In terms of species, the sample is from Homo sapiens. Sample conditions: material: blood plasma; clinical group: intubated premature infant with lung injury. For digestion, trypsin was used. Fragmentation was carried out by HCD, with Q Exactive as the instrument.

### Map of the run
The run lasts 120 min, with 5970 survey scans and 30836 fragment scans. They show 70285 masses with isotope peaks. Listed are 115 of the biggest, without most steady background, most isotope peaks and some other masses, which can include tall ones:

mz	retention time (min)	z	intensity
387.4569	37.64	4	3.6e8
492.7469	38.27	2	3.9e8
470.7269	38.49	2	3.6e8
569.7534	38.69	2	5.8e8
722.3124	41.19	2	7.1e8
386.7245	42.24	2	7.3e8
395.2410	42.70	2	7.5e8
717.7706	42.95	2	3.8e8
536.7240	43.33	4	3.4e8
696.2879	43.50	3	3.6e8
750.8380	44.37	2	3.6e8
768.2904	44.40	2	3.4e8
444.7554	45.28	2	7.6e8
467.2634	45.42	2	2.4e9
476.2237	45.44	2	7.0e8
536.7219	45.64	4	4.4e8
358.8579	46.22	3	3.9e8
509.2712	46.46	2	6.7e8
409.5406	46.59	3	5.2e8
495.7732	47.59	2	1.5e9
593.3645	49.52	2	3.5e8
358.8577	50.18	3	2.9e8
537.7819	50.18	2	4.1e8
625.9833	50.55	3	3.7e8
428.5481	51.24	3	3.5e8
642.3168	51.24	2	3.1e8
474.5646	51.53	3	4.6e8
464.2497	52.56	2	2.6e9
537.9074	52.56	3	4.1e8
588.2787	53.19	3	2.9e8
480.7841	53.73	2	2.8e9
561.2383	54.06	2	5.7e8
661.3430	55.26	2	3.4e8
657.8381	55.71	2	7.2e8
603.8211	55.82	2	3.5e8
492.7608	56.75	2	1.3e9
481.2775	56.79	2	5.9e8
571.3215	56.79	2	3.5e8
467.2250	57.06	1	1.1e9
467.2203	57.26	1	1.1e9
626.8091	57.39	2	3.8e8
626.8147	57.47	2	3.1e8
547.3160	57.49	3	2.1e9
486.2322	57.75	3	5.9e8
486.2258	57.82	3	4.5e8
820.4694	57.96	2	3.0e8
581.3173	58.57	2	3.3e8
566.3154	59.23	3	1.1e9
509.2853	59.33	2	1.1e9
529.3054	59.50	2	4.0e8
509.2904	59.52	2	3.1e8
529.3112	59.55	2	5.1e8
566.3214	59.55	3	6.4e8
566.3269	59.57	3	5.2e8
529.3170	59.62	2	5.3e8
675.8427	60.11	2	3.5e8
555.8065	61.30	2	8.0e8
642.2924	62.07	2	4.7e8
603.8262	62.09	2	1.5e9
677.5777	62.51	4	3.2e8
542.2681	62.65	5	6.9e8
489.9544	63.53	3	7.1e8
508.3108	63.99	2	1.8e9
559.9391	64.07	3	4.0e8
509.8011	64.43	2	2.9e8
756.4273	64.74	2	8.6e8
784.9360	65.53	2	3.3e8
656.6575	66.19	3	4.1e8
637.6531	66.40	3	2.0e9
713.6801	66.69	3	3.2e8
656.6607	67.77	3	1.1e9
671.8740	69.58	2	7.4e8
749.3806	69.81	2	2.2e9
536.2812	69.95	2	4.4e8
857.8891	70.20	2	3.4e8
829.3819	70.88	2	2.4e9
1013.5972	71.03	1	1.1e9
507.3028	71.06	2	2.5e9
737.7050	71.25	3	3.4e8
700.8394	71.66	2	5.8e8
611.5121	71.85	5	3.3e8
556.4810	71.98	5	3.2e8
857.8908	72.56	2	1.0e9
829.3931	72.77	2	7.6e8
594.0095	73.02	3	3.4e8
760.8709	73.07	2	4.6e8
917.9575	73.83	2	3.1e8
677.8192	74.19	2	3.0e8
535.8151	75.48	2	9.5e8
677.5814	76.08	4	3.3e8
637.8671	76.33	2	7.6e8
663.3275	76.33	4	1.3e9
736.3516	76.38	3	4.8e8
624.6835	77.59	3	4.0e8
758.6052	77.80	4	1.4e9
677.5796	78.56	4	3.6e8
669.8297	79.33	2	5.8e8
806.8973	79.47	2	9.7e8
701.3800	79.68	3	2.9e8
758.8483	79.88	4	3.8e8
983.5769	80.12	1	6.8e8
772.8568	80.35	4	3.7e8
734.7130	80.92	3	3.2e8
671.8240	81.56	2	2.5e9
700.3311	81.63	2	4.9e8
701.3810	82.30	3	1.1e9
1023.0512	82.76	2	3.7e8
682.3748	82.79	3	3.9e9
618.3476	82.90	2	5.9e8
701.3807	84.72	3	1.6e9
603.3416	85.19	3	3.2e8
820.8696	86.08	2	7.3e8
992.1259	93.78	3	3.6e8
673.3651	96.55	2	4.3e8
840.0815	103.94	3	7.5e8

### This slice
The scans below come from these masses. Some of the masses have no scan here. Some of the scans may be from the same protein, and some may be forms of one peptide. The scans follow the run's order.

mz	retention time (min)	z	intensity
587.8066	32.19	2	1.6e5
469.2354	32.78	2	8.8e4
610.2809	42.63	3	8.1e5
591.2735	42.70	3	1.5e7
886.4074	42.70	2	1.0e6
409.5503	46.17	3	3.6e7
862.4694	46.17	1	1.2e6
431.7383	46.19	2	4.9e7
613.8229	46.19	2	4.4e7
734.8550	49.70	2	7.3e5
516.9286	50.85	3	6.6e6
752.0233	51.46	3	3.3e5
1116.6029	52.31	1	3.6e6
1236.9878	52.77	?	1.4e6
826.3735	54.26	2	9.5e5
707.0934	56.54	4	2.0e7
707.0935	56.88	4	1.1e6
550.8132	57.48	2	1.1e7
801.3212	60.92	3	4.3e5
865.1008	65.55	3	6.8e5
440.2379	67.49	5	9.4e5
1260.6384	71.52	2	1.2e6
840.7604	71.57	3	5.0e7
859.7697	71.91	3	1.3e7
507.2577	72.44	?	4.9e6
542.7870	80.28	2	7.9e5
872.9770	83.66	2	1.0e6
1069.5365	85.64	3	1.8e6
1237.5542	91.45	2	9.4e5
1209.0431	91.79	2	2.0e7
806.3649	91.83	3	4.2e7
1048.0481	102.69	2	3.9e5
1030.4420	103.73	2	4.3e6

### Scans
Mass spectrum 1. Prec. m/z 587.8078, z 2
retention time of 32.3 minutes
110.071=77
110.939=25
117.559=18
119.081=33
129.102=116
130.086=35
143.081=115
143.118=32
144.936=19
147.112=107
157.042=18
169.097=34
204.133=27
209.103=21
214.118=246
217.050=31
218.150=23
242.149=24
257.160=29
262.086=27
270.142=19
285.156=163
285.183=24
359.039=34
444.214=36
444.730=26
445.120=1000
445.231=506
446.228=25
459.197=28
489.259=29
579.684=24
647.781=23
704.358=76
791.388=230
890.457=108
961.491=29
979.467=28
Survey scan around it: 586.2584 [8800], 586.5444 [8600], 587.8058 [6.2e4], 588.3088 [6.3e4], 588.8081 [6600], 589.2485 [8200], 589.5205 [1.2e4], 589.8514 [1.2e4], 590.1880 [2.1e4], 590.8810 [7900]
Peak annotations: 214.118: b3; 791.388: y9; 285.156: b4; 129.102: y1-H2O; 143.081: b2; 890.457: y10; 147.112: y1; 704.358: y8; 130.086: y1-NH3; 961.491: y11; 257.160: a4; 242.149: int AAV; 218.150: y2
Possible identities: {"AAAAVSGSAAAEAK": "almost certain"}

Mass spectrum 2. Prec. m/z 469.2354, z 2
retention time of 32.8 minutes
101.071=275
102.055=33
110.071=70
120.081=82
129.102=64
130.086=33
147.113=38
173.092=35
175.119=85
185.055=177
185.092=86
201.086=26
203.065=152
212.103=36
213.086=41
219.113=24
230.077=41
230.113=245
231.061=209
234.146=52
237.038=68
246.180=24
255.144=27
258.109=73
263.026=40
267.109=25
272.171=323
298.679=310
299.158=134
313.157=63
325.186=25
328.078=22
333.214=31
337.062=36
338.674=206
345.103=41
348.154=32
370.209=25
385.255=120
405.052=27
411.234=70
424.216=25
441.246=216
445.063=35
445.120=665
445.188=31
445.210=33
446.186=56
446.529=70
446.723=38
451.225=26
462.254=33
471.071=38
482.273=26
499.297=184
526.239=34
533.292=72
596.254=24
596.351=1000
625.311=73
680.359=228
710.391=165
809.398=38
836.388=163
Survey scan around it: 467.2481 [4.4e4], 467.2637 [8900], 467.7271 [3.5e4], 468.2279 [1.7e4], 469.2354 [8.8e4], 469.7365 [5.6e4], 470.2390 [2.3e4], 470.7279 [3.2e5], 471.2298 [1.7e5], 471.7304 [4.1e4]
Peak annotations: 101.071: a1; 230.113: a2; 680.359: y6; 120.081: Imm-F; 258.109: b2; 129.102: y1-H2O; 234.146: y2; 809.398: y7; 147.113: y1; 130.086: y1-NH3; 462.254: y4; 102.055: Imm-E
Possible identities: {"QEAFDISK": "more likely than not"}

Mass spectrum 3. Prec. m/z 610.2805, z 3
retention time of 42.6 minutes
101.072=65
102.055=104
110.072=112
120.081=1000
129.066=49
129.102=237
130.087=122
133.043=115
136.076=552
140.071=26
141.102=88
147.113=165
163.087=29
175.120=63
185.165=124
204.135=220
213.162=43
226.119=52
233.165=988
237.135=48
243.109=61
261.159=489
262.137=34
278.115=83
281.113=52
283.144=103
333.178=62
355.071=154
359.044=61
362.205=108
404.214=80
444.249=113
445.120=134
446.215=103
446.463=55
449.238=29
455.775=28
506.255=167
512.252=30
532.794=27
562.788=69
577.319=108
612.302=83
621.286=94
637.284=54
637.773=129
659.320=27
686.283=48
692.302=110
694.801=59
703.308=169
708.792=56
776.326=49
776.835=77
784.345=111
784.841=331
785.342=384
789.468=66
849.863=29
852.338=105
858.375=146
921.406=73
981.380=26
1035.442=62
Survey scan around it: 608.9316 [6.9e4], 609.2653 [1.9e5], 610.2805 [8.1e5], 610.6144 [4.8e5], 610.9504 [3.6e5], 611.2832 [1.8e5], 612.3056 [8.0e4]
Peak annotations: no assignments
Possible identities: unknown

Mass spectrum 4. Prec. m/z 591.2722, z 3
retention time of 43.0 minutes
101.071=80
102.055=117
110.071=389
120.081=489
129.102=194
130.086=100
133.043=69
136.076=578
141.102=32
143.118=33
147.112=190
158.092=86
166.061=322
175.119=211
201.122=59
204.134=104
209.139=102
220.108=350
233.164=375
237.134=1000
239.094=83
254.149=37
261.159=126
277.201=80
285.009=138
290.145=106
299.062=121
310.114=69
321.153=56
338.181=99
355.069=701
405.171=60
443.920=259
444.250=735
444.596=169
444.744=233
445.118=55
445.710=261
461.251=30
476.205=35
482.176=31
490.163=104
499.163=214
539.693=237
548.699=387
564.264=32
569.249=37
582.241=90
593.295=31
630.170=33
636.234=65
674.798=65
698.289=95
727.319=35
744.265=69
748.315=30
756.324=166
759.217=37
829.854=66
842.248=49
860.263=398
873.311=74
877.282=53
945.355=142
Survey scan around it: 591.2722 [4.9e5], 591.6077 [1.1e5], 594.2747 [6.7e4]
Peak annotations: 136.076: Imm-Y; 120.081: Imm-F; 110.071: Imm-H; 233.164: a2; 129.102: y1-H2O; 147.112: y1; 756.324: y13^2; 261.159: b2; 204.134: y2; 130.086: y1-NH3; 101.071: Imm-Q; 829.854: y14^2; 674.798: y12^2; 727.319: y7; 564.264: y6
Possible identities: {"IFYNQQNHYDGSTGK": "almost certain"}

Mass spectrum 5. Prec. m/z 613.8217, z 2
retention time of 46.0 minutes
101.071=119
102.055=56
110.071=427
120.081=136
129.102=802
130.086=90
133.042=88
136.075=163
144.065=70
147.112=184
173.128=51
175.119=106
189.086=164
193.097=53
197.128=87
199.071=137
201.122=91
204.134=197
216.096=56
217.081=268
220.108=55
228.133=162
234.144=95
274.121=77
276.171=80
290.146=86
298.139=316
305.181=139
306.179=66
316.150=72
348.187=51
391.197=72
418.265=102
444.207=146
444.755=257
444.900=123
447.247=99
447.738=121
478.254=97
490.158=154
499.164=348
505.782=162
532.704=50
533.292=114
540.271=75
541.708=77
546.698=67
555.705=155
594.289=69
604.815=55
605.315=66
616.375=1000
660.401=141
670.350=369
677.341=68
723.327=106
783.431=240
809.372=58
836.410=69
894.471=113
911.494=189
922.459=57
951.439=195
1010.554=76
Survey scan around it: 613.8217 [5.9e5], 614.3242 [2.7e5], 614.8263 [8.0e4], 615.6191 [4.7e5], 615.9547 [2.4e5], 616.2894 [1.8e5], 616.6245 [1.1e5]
Peak annotations: 129.102: y1-H2O; 110.071: Imm-H; 670.350: y6; 298.139: b3-H2O; 217.081: b2; 783.431: y7; 204.134: y2; 911.494: y8; 147.112: y1; 189.086: a2; 505.782: y9^2; 228.133: int VQ; 444.207: b4; 305.181: y3; 199.071: b2-H2O; 447.738: y8-NH3^2; 101.071: Imm-Q; 533.292: y5; 894.471: y8-NH3; 418.265: y4; 447.247: y8-H2O^2; 201.122: int TV; 130.086: y1-NH3; 1010.554: y9; 540.271: b5-NH3; 316.150: b3; 605.315: p-NH3^2; 809.372: b7; 922.459: b8; 604.815: p-H2O^2; 173.128: int TV-CO
Possible identities: {"DTVQIHDITGK": "almost certain"}
Further peaks fit a co-eluting peptide: FKDLGEENFK/2 at m/z 613.81, with 276.171: b2; 391.197: b3; 723.327: y6; 836.410: y7; 951.439: y8

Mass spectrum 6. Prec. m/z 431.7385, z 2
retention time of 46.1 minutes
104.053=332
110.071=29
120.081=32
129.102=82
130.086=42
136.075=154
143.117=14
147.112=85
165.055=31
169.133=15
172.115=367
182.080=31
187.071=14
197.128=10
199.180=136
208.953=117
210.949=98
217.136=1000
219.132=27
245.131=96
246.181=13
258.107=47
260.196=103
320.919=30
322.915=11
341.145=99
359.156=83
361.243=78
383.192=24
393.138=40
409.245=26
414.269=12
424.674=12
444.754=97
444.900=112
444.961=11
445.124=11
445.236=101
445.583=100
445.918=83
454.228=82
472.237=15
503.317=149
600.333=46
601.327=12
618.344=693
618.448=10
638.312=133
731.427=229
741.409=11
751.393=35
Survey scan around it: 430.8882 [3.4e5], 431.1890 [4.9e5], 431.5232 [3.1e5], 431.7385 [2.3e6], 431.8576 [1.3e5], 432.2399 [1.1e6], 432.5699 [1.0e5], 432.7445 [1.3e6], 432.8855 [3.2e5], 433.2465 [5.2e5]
Peak annotations: 217.136: a2; 618.344: y6; 104.053: Imm-M; 731.427: y7; 503.317: y5; 260.196: y2; 245.131: b2; 147.112: y1; 359.156: int DAAT; 129.102: y1-H2O; 361.243: y3; 258.107: int DAA; 600.333: y6-H2O; 130.086: y1-NH3; 187.071: int DA; 414.269: y4-H2O
Possible identities: {"MIDAATLK": "almost certain"}

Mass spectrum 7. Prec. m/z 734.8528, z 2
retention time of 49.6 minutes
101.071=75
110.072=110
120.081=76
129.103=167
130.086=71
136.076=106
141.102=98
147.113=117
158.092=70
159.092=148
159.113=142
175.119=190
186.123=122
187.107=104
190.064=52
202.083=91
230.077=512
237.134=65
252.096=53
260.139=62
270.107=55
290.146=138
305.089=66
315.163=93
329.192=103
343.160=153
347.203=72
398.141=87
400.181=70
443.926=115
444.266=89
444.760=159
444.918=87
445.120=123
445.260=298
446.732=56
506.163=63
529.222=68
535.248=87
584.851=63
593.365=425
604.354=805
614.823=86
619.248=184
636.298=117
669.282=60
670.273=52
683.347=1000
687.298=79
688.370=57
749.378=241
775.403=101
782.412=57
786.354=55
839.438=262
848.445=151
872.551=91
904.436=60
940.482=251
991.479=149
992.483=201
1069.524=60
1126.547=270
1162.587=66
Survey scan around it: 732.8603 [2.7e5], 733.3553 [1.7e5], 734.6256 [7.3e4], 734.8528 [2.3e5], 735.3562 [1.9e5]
Peak annotations: 683.347: y7; 230.077: b2; 1126.547: y12; 839.438: y9; 940.482: y10; 175.119: y1; 343.160: b3; 329.192: y3; 315.163: a3; 202.083: a2; 687.298: b7; 400.181: b4; 158.092: y1-NH3; 529.222: b5; 1069.524: y11; 669.282: b7-H2O; 782.412: y8; 786.354: b8
Possible identities: {"[+57.0215]-GDIGETGVPGAEGPR": "more likely than not", "GD[+57.0215]IGETGVPGAEGPR": "less likely"}
These differ only in where the modification sits.

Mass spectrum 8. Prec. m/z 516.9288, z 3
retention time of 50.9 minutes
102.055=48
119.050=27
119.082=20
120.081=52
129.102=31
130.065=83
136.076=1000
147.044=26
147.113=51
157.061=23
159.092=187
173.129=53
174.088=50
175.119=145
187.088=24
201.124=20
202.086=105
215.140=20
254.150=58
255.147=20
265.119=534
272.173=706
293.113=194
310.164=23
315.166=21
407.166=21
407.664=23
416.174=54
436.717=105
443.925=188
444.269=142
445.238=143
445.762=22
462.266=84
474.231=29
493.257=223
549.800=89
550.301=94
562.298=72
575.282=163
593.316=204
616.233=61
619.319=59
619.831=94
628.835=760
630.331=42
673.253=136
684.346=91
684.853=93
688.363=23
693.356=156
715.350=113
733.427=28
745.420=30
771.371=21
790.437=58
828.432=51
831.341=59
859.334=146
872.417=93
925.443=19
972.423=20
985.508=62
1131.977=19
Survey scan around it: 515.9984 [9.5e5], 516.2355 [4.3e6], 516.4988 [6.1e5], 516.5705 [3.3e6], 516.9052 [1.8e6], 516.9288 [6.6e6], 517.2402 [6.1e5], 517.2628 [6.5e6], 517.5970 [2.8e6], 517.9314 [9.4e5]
Peak annotations: 136.076: Imm-Y; 628.835: y11^2; 265.119: a2; 493.257: y8^2; 593.316: y10^2; 293.113: b2; 693.356: y12^2; 175.119: y1; 445.238: y4-NH3; 436.717: y7^2; 550.301: y9^2 isotope; 619.831: y11-H2O^2; 872.417: y7; 684.853: y12-H2O^2 isotope; 684.346: y12-H2O^2; 549.800: y9^2; 462.266: y4; 985.508: y8; 173.129: int SI-CO; 102.055: Imm-E; 771.371: y6; 201.124: int SI; 215.140: int LT
Possible identities: {"YEASILTH[+57.0215]DSSIR": "about even", "YEASILTHD[+57.0215]SSIR": "less likely"}
These differ only in where the modification sits.

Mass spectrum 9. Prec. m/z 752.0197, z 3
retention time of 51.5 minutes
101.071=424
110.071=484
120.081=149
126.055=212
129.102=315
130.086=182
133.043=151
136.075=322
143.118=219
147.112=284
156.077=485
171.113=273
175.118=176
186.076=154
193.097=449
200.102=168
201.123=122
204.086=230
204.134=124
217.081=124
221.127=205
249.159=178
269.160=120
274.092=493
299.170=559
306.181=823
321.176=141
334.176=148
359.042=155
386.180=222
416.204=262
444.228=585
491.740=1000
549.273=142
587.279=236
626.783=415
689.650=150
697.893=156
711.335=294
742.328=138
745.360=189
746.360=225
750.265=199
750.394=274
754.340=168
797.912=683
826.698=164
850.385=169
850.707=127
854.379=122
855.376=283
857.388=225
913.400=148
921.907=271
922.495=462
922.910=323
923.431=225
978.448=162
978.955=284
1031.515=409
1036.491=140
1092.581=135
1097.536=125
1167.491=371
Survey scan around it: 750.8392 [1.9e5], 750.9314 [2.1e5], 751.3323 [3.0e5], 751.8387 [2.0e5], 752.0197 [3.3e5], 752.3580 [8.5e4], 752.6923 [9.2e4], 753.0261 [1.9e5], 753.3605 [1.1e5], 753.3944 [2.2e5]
Peak annotations: 491.740: y8-H2O^2; 299.170: b3; 156.077: y1; 110.071: Imm-H; 101.071: Imm-Q; 978.955: y16^2 isotope; 171.113: b2; 921.907: y15^2; 857.388: y14^2; 143.118: a2; 978.448: y16^2; 133.043: Imm-C(cam); 913.400: y15-NH3^2; 549.273: y9^2; 1097.536: y9; 269.160: y2
Possible identities: {"VAQLEAQC[+57.0215]QEPC[+57.0215]KDTVQIH": "highly likely"}

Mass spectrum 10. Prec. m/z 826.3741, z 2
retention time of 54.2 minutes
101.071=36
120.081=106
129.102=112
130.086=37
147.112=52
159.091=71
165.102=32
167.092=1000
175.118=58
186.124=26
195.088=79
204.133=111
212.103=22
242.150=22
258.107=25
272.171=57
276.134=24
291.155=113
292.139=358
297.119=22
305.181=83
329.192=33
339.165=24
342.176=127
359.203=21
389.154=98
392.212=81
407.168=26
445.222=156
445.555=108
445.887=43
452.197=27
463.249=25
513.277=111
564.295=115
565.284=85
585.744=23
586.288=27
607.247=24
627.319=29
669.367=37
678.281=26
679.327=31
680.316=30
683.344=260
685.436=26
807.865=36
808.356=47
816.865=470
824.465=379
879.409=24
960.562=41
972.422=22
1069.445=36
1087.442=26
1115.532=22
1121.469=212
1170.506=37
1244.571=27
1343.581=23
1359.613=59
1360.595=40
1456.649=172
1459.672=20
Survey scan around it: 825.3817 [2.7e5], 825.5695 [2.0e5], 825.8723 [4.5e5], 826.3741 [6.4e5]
Peak annotations: no assignments
Possible identities: not identified

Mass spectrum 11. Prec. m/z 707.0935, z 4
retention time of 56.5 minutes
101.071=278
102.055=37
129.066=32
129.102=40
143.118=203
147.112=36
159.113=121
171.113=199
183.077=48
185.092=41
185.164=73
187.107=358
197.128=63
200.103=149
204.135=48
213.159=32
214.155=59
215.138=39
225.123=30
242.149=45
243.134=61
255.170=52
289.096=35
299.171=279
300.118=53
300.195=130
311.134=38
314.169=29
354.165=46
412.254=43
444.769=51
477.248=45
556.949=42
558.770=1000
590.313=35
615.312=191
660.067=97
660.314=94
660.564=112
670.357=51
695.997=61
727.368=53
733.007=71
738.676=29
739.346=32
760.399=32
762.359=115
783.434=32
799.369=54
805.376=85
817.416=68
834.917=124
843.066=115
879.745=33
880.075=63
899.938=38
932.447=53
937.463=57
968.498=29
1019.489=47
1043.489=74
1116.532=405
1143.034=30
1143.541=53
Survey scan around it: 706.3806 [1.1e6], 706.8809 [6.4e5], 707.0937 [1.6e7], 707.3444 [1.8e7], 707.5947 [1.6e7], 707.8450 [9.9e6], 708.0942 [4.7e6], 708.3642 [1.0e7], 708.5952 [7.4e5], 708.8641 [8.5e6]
Peak annotations: 187.107: y2-NH3; 299.171: b3; 101.071: Imm-Q; 143.118: a2; 171.113: b2; 834.917: y14^2; 843.066: y21^3; 762.359: y19^3; 805.376: y20^3; 1043.489: y17^2; 243.134: y6^3; 695.997: y17^3; 1143.541: y19^2 isotope; 727.368: y6; 204.135: y2; 412.254: b4; 556.949: y14^3; 129.102: y1-H2O; 102.055: Imm-E; 147.112: y1; 590.313: y5; 1143.034: y19^2; 314.169: int LEA; 968.498: y8; 738.676: y18^3
Possible identities: {"VAQLEAQC[+57.0215]QEPC[+57.0215]KDTVQIHD[+57.0215]ITGK": "about even", "VAQLEAQC[+57.0215]QEPC[+57.0215]KDTVQIH[+57.0215]DITGK": "less likely", "VAQLEAQC[+57.0215]QEPC[+57.0215]KD[+57.0215]TVQIHDITGK": "less likely", "VAQLEAQC[+57.0215]QEPC[+57.0215]K[+57.0215]DTVQIHDITGK": "less likely"}
These differ only in where the modification sits.

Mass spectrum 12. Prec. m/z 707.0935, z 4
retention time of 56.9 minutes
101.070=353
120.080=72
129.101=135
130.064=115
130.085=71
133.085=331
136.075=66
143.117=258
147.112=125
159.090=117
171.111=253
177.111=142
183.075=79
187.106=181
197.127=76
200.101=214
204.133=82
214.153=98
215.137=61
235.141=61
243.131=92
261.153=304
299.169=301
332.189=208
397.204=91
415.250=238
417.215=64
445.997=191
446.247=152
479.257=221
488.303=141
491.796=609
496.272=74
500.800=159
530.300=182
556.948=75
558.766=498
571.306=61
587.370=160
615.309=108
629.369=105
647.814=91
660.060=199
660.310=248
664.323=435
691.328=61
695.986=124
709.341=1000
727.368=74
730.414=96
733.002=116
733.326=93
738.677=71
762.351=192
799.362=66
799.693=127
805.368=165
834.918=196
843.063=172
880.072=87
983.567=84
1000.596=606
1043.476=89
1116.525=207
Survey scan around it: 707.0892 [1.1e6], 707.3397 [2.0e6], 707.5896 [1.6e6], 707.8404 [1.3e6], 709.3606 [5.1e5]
Peak annotations: 101.070: Imm-Q; 299.169: b3; 143.117: a2; 171.111: b2; 834.918: y14^2; 762.351: y19^3; 187.106: y2-NH3; 843.063: y21^3; 805.368: y20^3; 129.101: y1-H2O; 147.112: y1; 695.986: y17^3; 243.131: y6^3; 1043.476: y17^2; 204.133: y2; 556.948: y14^3; 727.368: y6; 738.677: y18^3; 130.085: y1-NH3
Possible identities: {"VAQLEAQC[+57.0215]QEPC[+57.0215]KDTVQIH[+57.0215]DITGK": "less likely", "VAQLEAQC[+57.0215]QEPC[+57.0215]KDTVQIHD[+57.0215]ITGK": "less likely"}
These differ only in where the modification sits.

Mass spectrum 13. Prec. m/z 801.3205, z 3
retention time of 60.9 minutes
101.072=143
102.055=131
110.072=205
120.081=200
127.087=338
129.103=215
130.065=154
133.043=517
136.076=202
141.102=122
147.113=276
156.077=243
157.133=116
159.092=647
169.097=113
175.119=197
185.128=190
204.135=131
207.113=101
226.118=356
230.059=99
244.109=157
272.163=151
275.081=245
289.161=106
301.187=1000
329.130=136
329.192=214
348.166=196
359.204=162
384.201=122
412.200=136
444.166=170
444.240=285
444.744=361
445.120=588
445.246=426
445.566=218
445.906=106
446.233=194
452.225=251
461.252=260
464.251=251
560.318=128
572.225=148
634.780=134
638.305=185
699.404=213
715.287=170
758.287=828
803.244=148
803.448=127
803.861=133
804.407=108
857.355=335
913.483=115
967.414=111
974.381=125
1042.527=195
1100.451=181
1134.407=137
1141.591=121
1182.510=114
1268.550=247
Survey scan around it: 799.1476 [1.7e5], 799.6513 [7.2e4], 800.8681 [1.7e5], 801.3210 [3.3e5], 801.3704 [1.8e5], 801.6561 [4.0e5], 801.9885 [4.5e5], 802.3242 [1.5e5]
Peak annotations: 758.287: y6; 159.092: Imm-W; 133.043: a1; 226.118: int PAG; 857.355: y7; 1268.550: y11; 275.081: b2; 156.077: y1; 110.072: Imm-H; 1100.451: y9; 715.287: b7; 444.166: y3; 572.225: y4; 101.072: Imm-Q; 1134.407: b10; 329.130: int C[+57.0215]PA; 412.200: int PAGW; 634.780: y11^2; 102.055: Imm-E; 974.381: b9
Possible identities: {"C[+57.0215]NPGTGQC[+57.0215]VC[+57.0215]PAGWVGEQC[+57.0215]QH": "almost certain"}

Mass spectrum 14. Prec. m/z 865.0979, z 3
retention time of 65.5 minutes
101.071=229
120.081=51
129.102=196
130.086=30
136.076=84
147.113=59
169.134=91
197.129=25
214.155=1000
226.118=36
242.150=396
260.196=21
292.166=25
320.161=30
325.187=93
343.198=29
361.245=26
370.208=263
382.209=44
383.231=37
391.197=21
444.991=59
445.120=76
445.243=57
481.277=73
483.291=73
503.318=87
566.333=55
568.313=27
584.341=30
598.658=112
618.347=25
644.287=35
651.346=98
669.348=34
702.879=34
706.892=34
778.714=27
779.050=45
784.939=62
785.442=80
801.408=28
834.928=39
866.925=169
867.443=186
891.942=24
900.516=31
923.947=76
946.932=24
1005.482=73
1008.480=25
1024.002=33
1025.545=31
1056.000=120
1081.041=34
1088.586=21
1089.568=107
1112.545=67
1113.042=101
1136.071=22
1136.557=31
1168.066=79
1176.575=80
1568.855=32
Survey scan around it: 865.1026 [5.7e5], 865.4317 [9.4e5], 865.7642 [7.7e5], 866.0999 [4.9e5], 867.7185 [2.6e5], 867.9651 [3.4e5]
Compared with scan 6, the neutral mass is about 1730.81 Da heavier. The peaks in common include scan 6's y1, y2, y3, y5 and y6.
Peak annotations: 214.155: a2; 242.150: b2; 370.208: b3; 101.071: a1; 129.102: y1-H2O; 866.925: y16^2; 1056.000: y19^2; 1089.568: y10; 1113.042: y20^2 isotope; 325.187: int QLT-H2O; 503.318: y5; 136.076: Imm-Y; 1176.575: y21^2; 1168.066: y21-NH3^2; 923.947: y17^2; 483.291: b4; 1005.482: y18^2; 1112.545: y20^2; 147.113: y1; 566.333: b5-H2O; 834.928: y16-CH4SO^2; 644.287: int PDESSK; 1024.002: y19-CH4SO^2; 584.341: b5; 130.086: y1-NH3; 343.198: int QLT; 361.245: y3; 618.347: y6; 891.942: y17-CH4SO^2; 260.196: y2
Possible identities: {"[+57.0215]-AIQLTYNPDESSKPNM[+15.9949]IDAATLK": "more likely than not"}

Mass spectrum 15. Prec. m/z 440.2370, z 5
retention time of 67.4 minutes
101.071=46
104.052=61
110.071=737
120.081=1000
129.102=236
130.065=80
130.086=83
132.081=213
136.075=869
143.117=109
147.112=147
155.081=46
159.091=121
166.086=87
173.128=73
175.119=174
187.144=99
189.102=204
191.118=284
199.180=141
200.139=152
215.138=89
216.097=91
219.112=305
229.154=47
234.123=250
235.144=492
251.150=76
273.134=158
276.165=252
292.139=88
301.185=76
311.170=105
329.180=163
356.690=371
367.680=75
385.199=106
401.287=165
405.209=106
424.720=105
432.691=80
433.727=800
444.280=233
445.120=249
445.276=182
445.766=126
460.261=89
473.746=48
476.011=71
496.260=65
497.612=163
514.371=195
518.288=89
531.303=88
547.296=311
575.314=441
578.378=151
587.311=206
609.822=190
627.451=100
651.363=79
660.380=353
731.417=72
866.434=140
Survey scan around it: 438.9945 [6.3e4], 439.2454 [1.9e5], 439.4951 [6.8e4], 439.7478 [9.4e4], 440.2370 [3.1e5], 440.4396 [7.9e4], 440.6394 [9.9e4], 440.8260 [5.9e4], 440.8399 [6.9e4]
Peak annotations: 120.081: Imm-F; 433.727: y8^2; 110.071: Imm-H; 575.314: y5; 356.690: y6^2; 547.296: y10^2; 276.165: y2; 609.822: b10^2; 175.119: y1; 329.180: int TLN; 405.209: y3; 385.199: y7^2; 311.170: int TLN-H2O; 424.720: y8-H2O^2; 518.288: y4; 292.139: int PGH; 496.260: b8^2; 101.071: Imm-Q
Possible identities: {"GFQHLLH[+57.0215]TLNLPGHGLETR": "less likely", "GFQH[+57.0215]LLHTLNLPGHGLETR": "less likely", "[+57.0215]-GFQHLLHTLNLPGHGLETR": "less likely"}
These differ only in where the modification sits.

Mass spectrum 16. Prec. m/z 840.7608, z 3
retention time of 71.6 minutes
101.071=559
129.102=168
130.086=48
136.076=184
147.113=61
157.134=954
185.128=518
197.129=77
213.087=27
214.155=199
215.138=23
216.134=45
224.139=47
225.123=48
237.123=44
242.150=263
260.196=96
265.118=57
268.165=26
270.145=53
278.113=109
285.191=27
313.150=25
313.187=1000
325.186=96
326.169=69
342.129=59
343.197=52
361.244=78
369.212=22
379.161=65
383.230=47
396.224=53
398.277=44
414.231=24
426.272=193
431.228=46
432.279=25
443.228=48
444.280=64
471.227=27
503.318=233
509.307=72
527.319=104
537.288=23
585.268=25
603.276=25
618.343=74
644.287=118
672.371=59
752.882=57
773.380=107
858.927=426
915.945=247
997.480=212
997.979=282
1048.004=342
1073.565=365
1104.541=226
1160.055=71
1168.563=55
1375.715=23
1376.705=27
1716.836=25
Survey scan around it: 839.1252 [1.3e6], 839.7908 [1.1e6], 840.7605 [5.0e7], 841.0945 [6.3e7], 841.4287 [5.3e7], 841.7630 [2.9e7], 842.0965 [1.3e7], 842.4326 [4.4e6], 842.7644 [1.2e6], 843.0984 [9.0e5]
Compared with scan 6, the neutral mass is about 1657.80 Da heavier. Recurring here: scan 6's y1, y2, y3, y5 and y6.
Peak annotations: 313.187: b3; 157.134: a2; 101.071: Imm-Q; 185.128: b2; 858.927: y16^2; 1073.565: y10; 1048.004: y19^2; 997.979: y18^2 isotope; 242.150: int IQ; 915.945: y17^2; 503.318: y5; 1104.541: y20^2; 997.480: y18^2; 214.155: int IQ-CO; 426.272: b4; 136.076: Imm-Y; 129.102: y1-H2O; 644.287: int PDESSK; 278.113: int YN; 527.319: b5; 325.186: int QLT-H2O; 260.196: y2; 361.244: y3; 197.129: int LT-H2O; 618.343: y6; 509.307: b5-H2O; 1160.055: y21-NH3^2; 379.161: int TYN; 147.113: y1; 672.371: b6-H2O; 342.129: int PDE; 265.118: int TY; 752.882: y14^2; 1168.563: y21^2; 343.197: int QLT; 130.086: y1-NH3; 216.134: int SK; 398.277: a4; 237.123: int TY-CO; 213.087: int PD; 285.191: a3; 432.279: y4; 1716.836: y16; 1375.715: y13; 215.138: int LT; 537.288: y10^2
Possible identities: {"AIQLTYNPDESSKPNMIDAATLK": "almost certain"}

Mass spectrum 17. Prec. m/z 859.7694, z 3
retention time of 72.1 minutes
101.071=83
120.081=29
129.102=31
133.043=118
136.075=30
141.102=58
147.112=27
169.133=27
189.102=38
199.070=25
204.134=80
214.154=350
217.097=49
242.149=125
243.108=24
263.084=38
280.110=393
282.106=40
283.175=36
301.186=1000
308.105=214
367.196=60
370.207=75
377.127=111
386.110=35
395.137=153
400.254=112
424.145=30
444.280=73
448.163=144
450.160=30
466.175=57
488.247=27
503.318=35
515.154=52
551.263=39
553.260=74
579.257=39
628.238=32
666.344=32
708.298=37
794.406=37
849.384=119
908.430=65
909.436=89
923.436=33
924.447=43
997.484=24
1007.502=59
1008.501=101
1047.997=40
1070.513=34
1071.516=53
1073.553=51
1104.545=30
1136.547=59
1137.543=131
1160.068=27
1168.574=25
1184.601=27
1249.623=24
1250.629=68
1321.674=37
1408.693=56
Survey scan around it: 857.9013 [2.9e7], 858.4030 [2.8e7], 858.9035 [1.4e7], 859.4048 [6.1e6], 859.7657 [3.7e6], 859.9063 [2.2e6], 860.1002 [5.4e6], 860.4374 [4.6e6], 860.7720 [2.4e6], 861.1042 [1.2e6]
Peak annotations: 214.154: a2; 242.149: b2; 101.071: a1; 370.207: b3; 1073.553: y10; 1047.997: y19^2; 503.318: y5; 129.102: y1-H2O; 136.075: Imm-Y; 1104.545: y20^2; 147.112: y1; 1160.068: y21-NH3^2; 1168.574: y21^2; 997.484: y18^2
Possible identities: {"[+57.0215]-AIQLTYNPDESSKPNMIDAATLK": "less likely"}

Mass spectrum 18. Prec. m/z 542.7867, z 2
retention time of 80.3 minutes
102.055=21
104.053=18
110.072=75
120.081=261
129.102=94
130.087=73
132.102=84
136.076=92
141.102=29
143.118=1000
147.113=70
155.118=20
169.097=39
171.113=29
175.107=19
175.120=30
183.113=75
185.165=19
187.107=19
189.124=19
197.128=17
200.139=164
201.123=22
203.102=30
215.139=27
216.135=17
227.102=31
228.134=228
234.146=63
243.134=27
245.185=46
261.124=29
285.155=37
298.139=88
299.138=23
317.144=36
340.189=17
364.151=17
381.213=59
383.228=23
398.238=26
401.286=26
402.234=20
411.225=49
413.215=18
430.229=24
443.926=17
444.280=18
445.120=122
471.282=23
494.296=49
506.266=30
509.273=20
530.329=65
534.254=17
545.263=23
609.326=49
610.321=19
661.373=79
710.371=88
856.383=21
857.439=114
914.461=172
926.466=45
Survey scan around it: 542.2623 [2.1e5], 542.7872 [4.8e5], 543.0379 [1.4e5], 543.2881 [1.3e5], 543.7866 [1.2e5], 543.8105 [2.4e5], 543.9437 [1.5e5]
Peak annotations: 143.118: a1; 120.081: Imm-F; 228.134: b2; 914.461: y8; 200.139: a2; 857.439: y7; 129.102: y1-H2O; 710.371: y6; 130.087: y1-NH3; 147.113: y1; 234.146: y2; 381.213: y3; 609.326: y5; 494.296: y4; 171.113: b1; 364.151: int FTD; 216.135: y2-H2O
Possible identities: {"[+57.0215]-LGFTDLFSK": "highly likely"}

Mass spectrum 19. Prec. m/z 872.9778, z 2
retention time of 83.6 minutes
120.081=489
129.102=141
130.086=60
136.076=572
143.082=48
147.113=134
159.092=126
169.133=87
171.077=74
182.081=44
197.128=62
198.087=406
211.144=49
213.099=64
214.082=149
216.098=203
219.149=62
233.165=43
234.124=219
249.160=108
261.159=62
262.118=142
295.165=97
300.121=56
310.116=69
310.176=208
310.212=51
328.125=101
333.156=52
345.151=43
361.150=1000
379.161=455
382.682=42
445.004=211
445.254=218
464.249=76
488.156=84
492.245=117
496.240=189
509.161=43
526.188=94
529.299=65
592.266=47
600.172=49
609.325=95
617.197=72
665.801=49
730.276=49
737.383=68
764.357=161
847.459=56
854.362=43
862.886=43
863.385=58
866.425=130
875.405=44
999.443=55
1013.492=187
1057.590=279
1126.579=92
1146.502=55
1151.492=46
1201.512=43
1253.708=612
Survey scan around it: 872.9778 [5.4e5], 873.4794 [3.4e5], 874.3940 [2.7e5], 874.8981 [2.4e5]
Peak annotations: 361.150: b3-H2O; 1253.708: y12; 136.076: Imm-Y; 379.161: b3; 198.087: b2-H2O; 1057.590: y10; 216.098: b2; 129.102: y1-H2O; 147.113: y1; 492.245: b4; 169.133: int PV-CO; 464.249: a4; 529.299: y10^2; 197.128: int PV; 130.086: y1-NH3; 847.459: y8; 310.212: int IPV; 211.144: int IP
Possible identities: {"[+57.0215]-GTYIPVPIVSELQSGK": "about even"}

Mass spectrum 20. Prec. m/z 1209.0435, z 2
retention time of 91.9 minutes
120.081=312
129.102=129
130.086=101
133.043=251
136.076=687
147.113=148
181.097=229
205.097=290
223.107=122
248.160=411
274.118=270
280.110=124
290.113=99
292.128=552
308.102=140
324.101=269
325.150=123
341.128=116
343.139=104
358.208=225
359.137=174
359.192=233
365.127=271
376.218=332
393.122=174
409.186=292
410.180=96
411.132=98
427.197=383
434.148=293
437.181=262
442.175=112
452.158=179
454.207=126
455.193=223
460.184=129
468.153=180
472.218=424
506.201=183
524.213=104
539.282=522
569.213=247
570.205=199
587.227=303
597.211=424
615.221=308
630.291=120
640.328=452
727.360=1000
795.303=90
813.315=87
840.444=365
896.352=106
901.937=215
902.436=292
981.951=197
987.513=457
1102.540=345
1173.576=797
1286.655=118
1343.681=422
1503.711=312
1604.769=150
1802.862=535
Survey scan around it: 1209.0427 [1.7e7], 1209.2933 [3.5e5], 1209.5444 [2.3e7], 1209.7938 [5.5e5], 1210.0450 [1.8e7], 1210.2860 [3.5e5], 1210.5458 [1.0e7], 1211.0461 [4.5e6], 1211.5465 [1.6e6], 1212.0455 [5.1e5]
Peak annotations: 727.360: y6; 1173.576: y10; 136.076: Imm-Y; 292.128: b3; 1802.862: y16; 539.282: y4; 987.513: y8; 640.328: y5; 597.211: b5-H2O; 1343.681: y12; 248.160: y2; 427.197: a4; 840.444: y7; 1102.540: y9; 376.218: y3; 120.081: Imm-F; 1503.711: y13; 615.221: b5; 587.227: a5; 902.436: y16^2 isotope; 205.097: b2; 274.118: b3-H2O; 324.101: int YC[+57.0215]; 437.181: b4-H2O; 133.043: Imm-C(cam); 359.192: y3-NH3; 358.208: y3-H2O; 455.193: b4; 901.937: y16^2; 981.951: y17^2; 468.153: int GSYC[+57.0215]; 359.137: int C[+57.0215]PT; 393.122: int SYC[+57.0215]-H2O; 1604.769: y14; 147.113: y1; 129.102: y1-H2O; 460.184: int C[+57.0215]PTT; 630.291: int PTTC[+57.0215]GI; 1286.655: y11; 341.128: int C[+57.0215]PT-H2O; 896.352: b8-H2O; 130.086: y1-NH3; 411.132: int SYC[+57.0215]; 813.315: b7
Possible identities: {"FGSYC[+57.0215]PTTC[+57.0215]GIADFLSTYQTK": "almost certain"}

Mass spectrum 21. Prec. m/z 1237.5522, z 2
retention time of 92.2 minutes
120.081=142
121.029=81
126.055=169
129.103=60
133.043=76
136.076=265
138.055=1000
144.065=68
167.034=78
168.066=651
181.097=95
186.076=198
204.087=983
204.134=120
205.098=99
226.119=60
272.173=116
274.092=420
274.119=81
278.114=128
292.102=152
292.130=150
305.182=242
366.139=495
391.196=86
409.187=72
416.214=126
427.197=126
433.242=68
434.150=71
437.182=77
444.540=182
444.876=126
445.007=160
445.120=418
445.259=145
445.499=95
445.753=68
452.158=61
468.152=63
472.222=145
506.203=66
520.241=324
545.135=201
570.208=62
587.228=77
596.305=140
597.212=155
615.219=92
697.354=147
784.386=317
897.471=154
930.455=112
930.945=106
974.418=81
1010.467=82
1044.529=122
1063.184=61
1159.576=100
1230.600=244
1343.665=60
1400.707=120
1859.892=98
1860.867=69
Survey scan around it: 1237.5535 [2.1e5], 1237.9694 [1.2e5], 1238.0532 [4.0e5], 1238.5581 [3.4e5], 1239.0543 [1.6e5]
Peak annotations: no assignments
Possible identities: unidentified

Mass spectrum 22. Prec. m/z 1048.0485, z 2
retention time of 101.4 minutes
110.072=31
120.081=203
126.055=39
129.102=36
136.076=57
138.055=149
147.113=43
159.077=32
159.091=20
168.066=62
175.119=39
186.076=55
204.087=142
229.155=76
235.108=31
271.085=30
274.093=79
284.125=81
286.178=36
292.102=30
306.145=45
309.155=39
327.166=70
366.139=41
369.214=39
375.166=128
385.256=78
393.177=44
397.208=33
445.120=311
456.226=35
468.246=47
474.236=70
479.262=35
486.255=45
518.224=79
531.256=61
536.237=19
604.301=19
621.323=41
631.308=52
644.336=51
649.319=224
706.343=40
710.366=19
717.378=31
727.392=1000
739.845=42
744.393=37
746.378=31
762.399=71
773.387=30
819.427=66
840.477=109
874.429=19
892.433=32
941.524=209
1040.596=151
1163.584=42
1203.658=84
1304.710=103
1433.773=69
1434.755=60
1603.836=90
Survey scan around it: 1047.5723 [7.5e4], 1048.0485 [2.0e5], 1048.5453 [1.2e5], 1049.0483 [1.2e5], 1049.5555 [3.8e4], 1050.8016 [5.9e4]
Peak annotations: 727.392: y6; 941.524: y8; 120.081: Imm-F; 1040.596: y9; 375.166: b4-H2O; 840.477: y7; 1304.710: y11; 1203.658: y10; 385.256: y3; 474.236: b5-H2O; 531.256: b6-H2O; 136.076: Imm-Y; 644.336: b7-H2O; 306.145: b3; 393.177: b4; 175.119: y1; 456.226: int IPNM; 159.077: b2; 235.108: int FS; 717.378: y12^2; 773.387: b8-H2O; 874.429: b9-H2O; 710.366: y6-NH3
Possible identities: {"SAFSVGLETYVTIPNMPIR": "almost certain"}

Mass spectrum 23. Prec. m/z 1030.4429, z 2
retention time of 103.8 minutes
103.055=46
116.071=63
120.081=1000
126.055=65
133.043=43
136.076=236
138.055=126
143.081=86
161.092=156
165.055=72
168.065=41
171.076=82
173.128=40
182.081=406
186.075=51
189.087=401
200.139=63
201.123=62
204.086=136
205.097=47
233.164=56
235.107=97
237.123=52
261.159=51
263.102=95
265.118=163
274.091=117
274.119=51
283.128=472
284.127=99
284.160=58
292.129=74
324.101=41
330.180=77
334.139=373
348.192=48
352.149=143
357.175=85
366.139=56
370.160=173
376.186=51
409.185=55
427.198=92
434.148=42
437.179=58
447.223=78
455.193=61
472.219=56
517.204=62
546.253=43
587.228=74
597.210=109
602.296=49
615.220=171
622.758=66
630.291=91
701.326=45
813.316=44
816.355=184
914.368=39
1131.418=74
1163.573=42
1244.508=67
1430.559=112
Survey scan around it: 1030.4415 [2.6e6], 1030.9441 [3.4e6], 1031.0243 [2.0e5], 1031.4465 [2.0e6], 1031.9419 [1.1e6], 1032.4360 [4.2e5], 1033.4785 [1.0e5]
Relative to scan 20, the neutral mass is about 357.20 Da lighter. Recurring here: scan 20's b2, b3, b4, b5 and b7. Shifted by that mass: that scan's y4 to 182.081 (y1 here), y5 to 283.128 (y2 here), y6 to 370.160 (y3 here).
Peak annotations: 120.081: Imm-F; 283.128: y2; 182.081: y1; 189.087: int ST; 334.139: int ADF; 136.076: Imm-Y; 370.160: y3; 615.220: b5; 265.118: y2-H2O; 161.092: int ST-CO; 352.149: y3-H2O; 1430.559: b13; 597.210: b5-H2O; 235.107: int DF-CO; 263.102: int DF; 427.198: a4; 630.291: int PTTC[+57.0215]GI; 357.175: int GIAD; 171.076: int ST-H2O; 447.223: int IADF; 330.180: int FLS-H2O; 1131.418: b10; 587.228: a5; 292.129: b3; 1244.508: b11; 517.204: int PTTC[+57.0215]G; 201.123: int LS; 455.193: b4; 437.179: b4-H2O; 233.164: int FL-CO; 274.119: b3-H2O; 376.186: int DFL; 261.159: int FL; 348.192: int FLS; 205.097: b2; 813.316: b7; 133.043: Imm-C(cam); 324.101: int YC[+57.0215]; 173.128: int LS-CO; 914.368: b8
Possible identities: {"FGSYC[+57.0215]PTTC[+57.0215]GIADFLSTY": "almost certain"}

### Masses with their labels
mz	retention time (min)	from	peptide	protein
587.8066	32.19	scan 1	AAAAVSGSAAAEAK	ATRN
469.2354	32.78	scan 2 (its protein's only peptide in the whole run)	QEAFDISK (uncertain)	YWHAQ, if the peptide is right (rests on one peptide)
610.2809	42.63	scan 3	not assigned	-
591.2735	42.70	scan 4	IFYNQQNHYDGSTGK	ADIPOQ
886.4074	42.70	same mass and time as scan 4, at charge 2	IFYNQQNHYDGSTGK	ADIPOQ
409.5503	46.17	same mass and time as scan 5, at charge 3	DTVQIHDITGK	FGG
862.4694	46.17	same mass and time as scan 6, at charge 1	MIDAATLK	FGG (or a close relative)
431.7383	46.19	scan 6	MIDAATLK	FGG (or a close relative)
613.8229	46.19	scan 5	DTVQIHDITGK	FGG
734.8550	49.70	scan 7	[+57.0215]-GDIGETGVPGAEGPR (uncertain)	ADIPOQ, if the peptide is right
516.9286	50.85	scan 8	YEASILTH[+57.0215]DSSIR (uncertain)	FGG, if the peptide is right
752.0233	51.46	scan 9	VAQLEAQC[+57.0215]QEPC[+57.0215]KDTVQIH	FGG
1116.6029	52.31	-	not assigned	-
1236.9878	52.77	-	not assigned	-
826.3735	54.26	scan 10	not assigned	-
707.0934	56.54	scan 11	VAQLEAQC[+57.0215]QEPC[+57.0215]KDTVQIHD[+57.0215]ITGK (only a guess)	FGG, if the peptide is right
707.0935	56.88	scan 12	VAQLEAQC[+57.0215]QEPC[+57.0215]KDTVQIH[+57.0215]DITGK (only a guess)	FGG, if the peptide is right
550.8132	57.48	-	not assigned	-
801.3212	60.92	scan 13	C[+57.0215]NPGTGQC[+57.0215]VC[+57.0215]PAGWVGEQC[+57.0215]QH	ATRN
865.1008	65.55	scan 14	[+57.0215]-AIQLTYNPDESSKPNM[+15.9949]IDAATLK (uncertain)	FGG, if the peptide is right
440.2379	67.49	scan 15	GFQHLLH[+57.0215]TLNLPGHGLETR (only a guess)	SERPINA4, if the peptide is right
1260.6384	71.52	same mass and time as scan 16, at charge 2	AIQLTYNPDESSKPNMIDAATLK	FGG
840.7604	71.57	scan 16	AIQLTYNPDESSKPNMIDAATLK	FGG
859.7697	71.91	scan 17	[+57.0215]-AIQLTYNPDESSKPNMIDAATLK (only a guess)	FGG, if the peptide is right
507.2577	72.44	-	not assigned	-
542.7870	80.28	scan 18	[+57.0215]-LGFTDLFSK	SERPINA4
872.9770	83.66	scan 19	[+57.0215]-GTYIPVPIVSELQSGK (only a guess)	F13A1, if the peptide is right
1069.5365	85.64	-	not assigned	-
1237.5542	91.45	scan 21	not assigned	-
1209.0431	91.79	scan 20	FGSYC[+57.0215]PTTC[+57.0215]GIADFLSTYQTK	FGG
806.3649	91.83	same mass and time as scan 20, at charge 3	FGSYC[+57.0215]PTTC[+57.0215]GIADFLSTYQTK	FGG
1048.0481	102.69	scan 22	SAFSVGLETYVTIPNMPIR	ADIPOQ
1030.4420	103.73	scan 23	FGSYC[+57.0215]PTTC[+57.0215]GIADFLSTY	FGG

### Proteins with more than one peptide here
- Scans 1 and 13: 2 peptides of Attractin (ATRN, O75882). These scans cover residues 86-99 and 111-131 of its 1429 residues.
- Scans 4 and 22: 2 peptides of Adiponectin (ADIPOQ, Q15848). These scans cover residues 113-131 and 135-149 of its 244 residues. Scan 7 may belong here too.
- Scans 5, 6, 9, 16, 20 and 23: 6 peptides of Fibrinogen gamma chain (FGG, P02679). These scans cover residues 41-61, 89-111 and 154-177 of its 453 residues. 1 of the peptides could also come from a close relative. Scans 8, 11, 12, 14 and 17 may belong here too.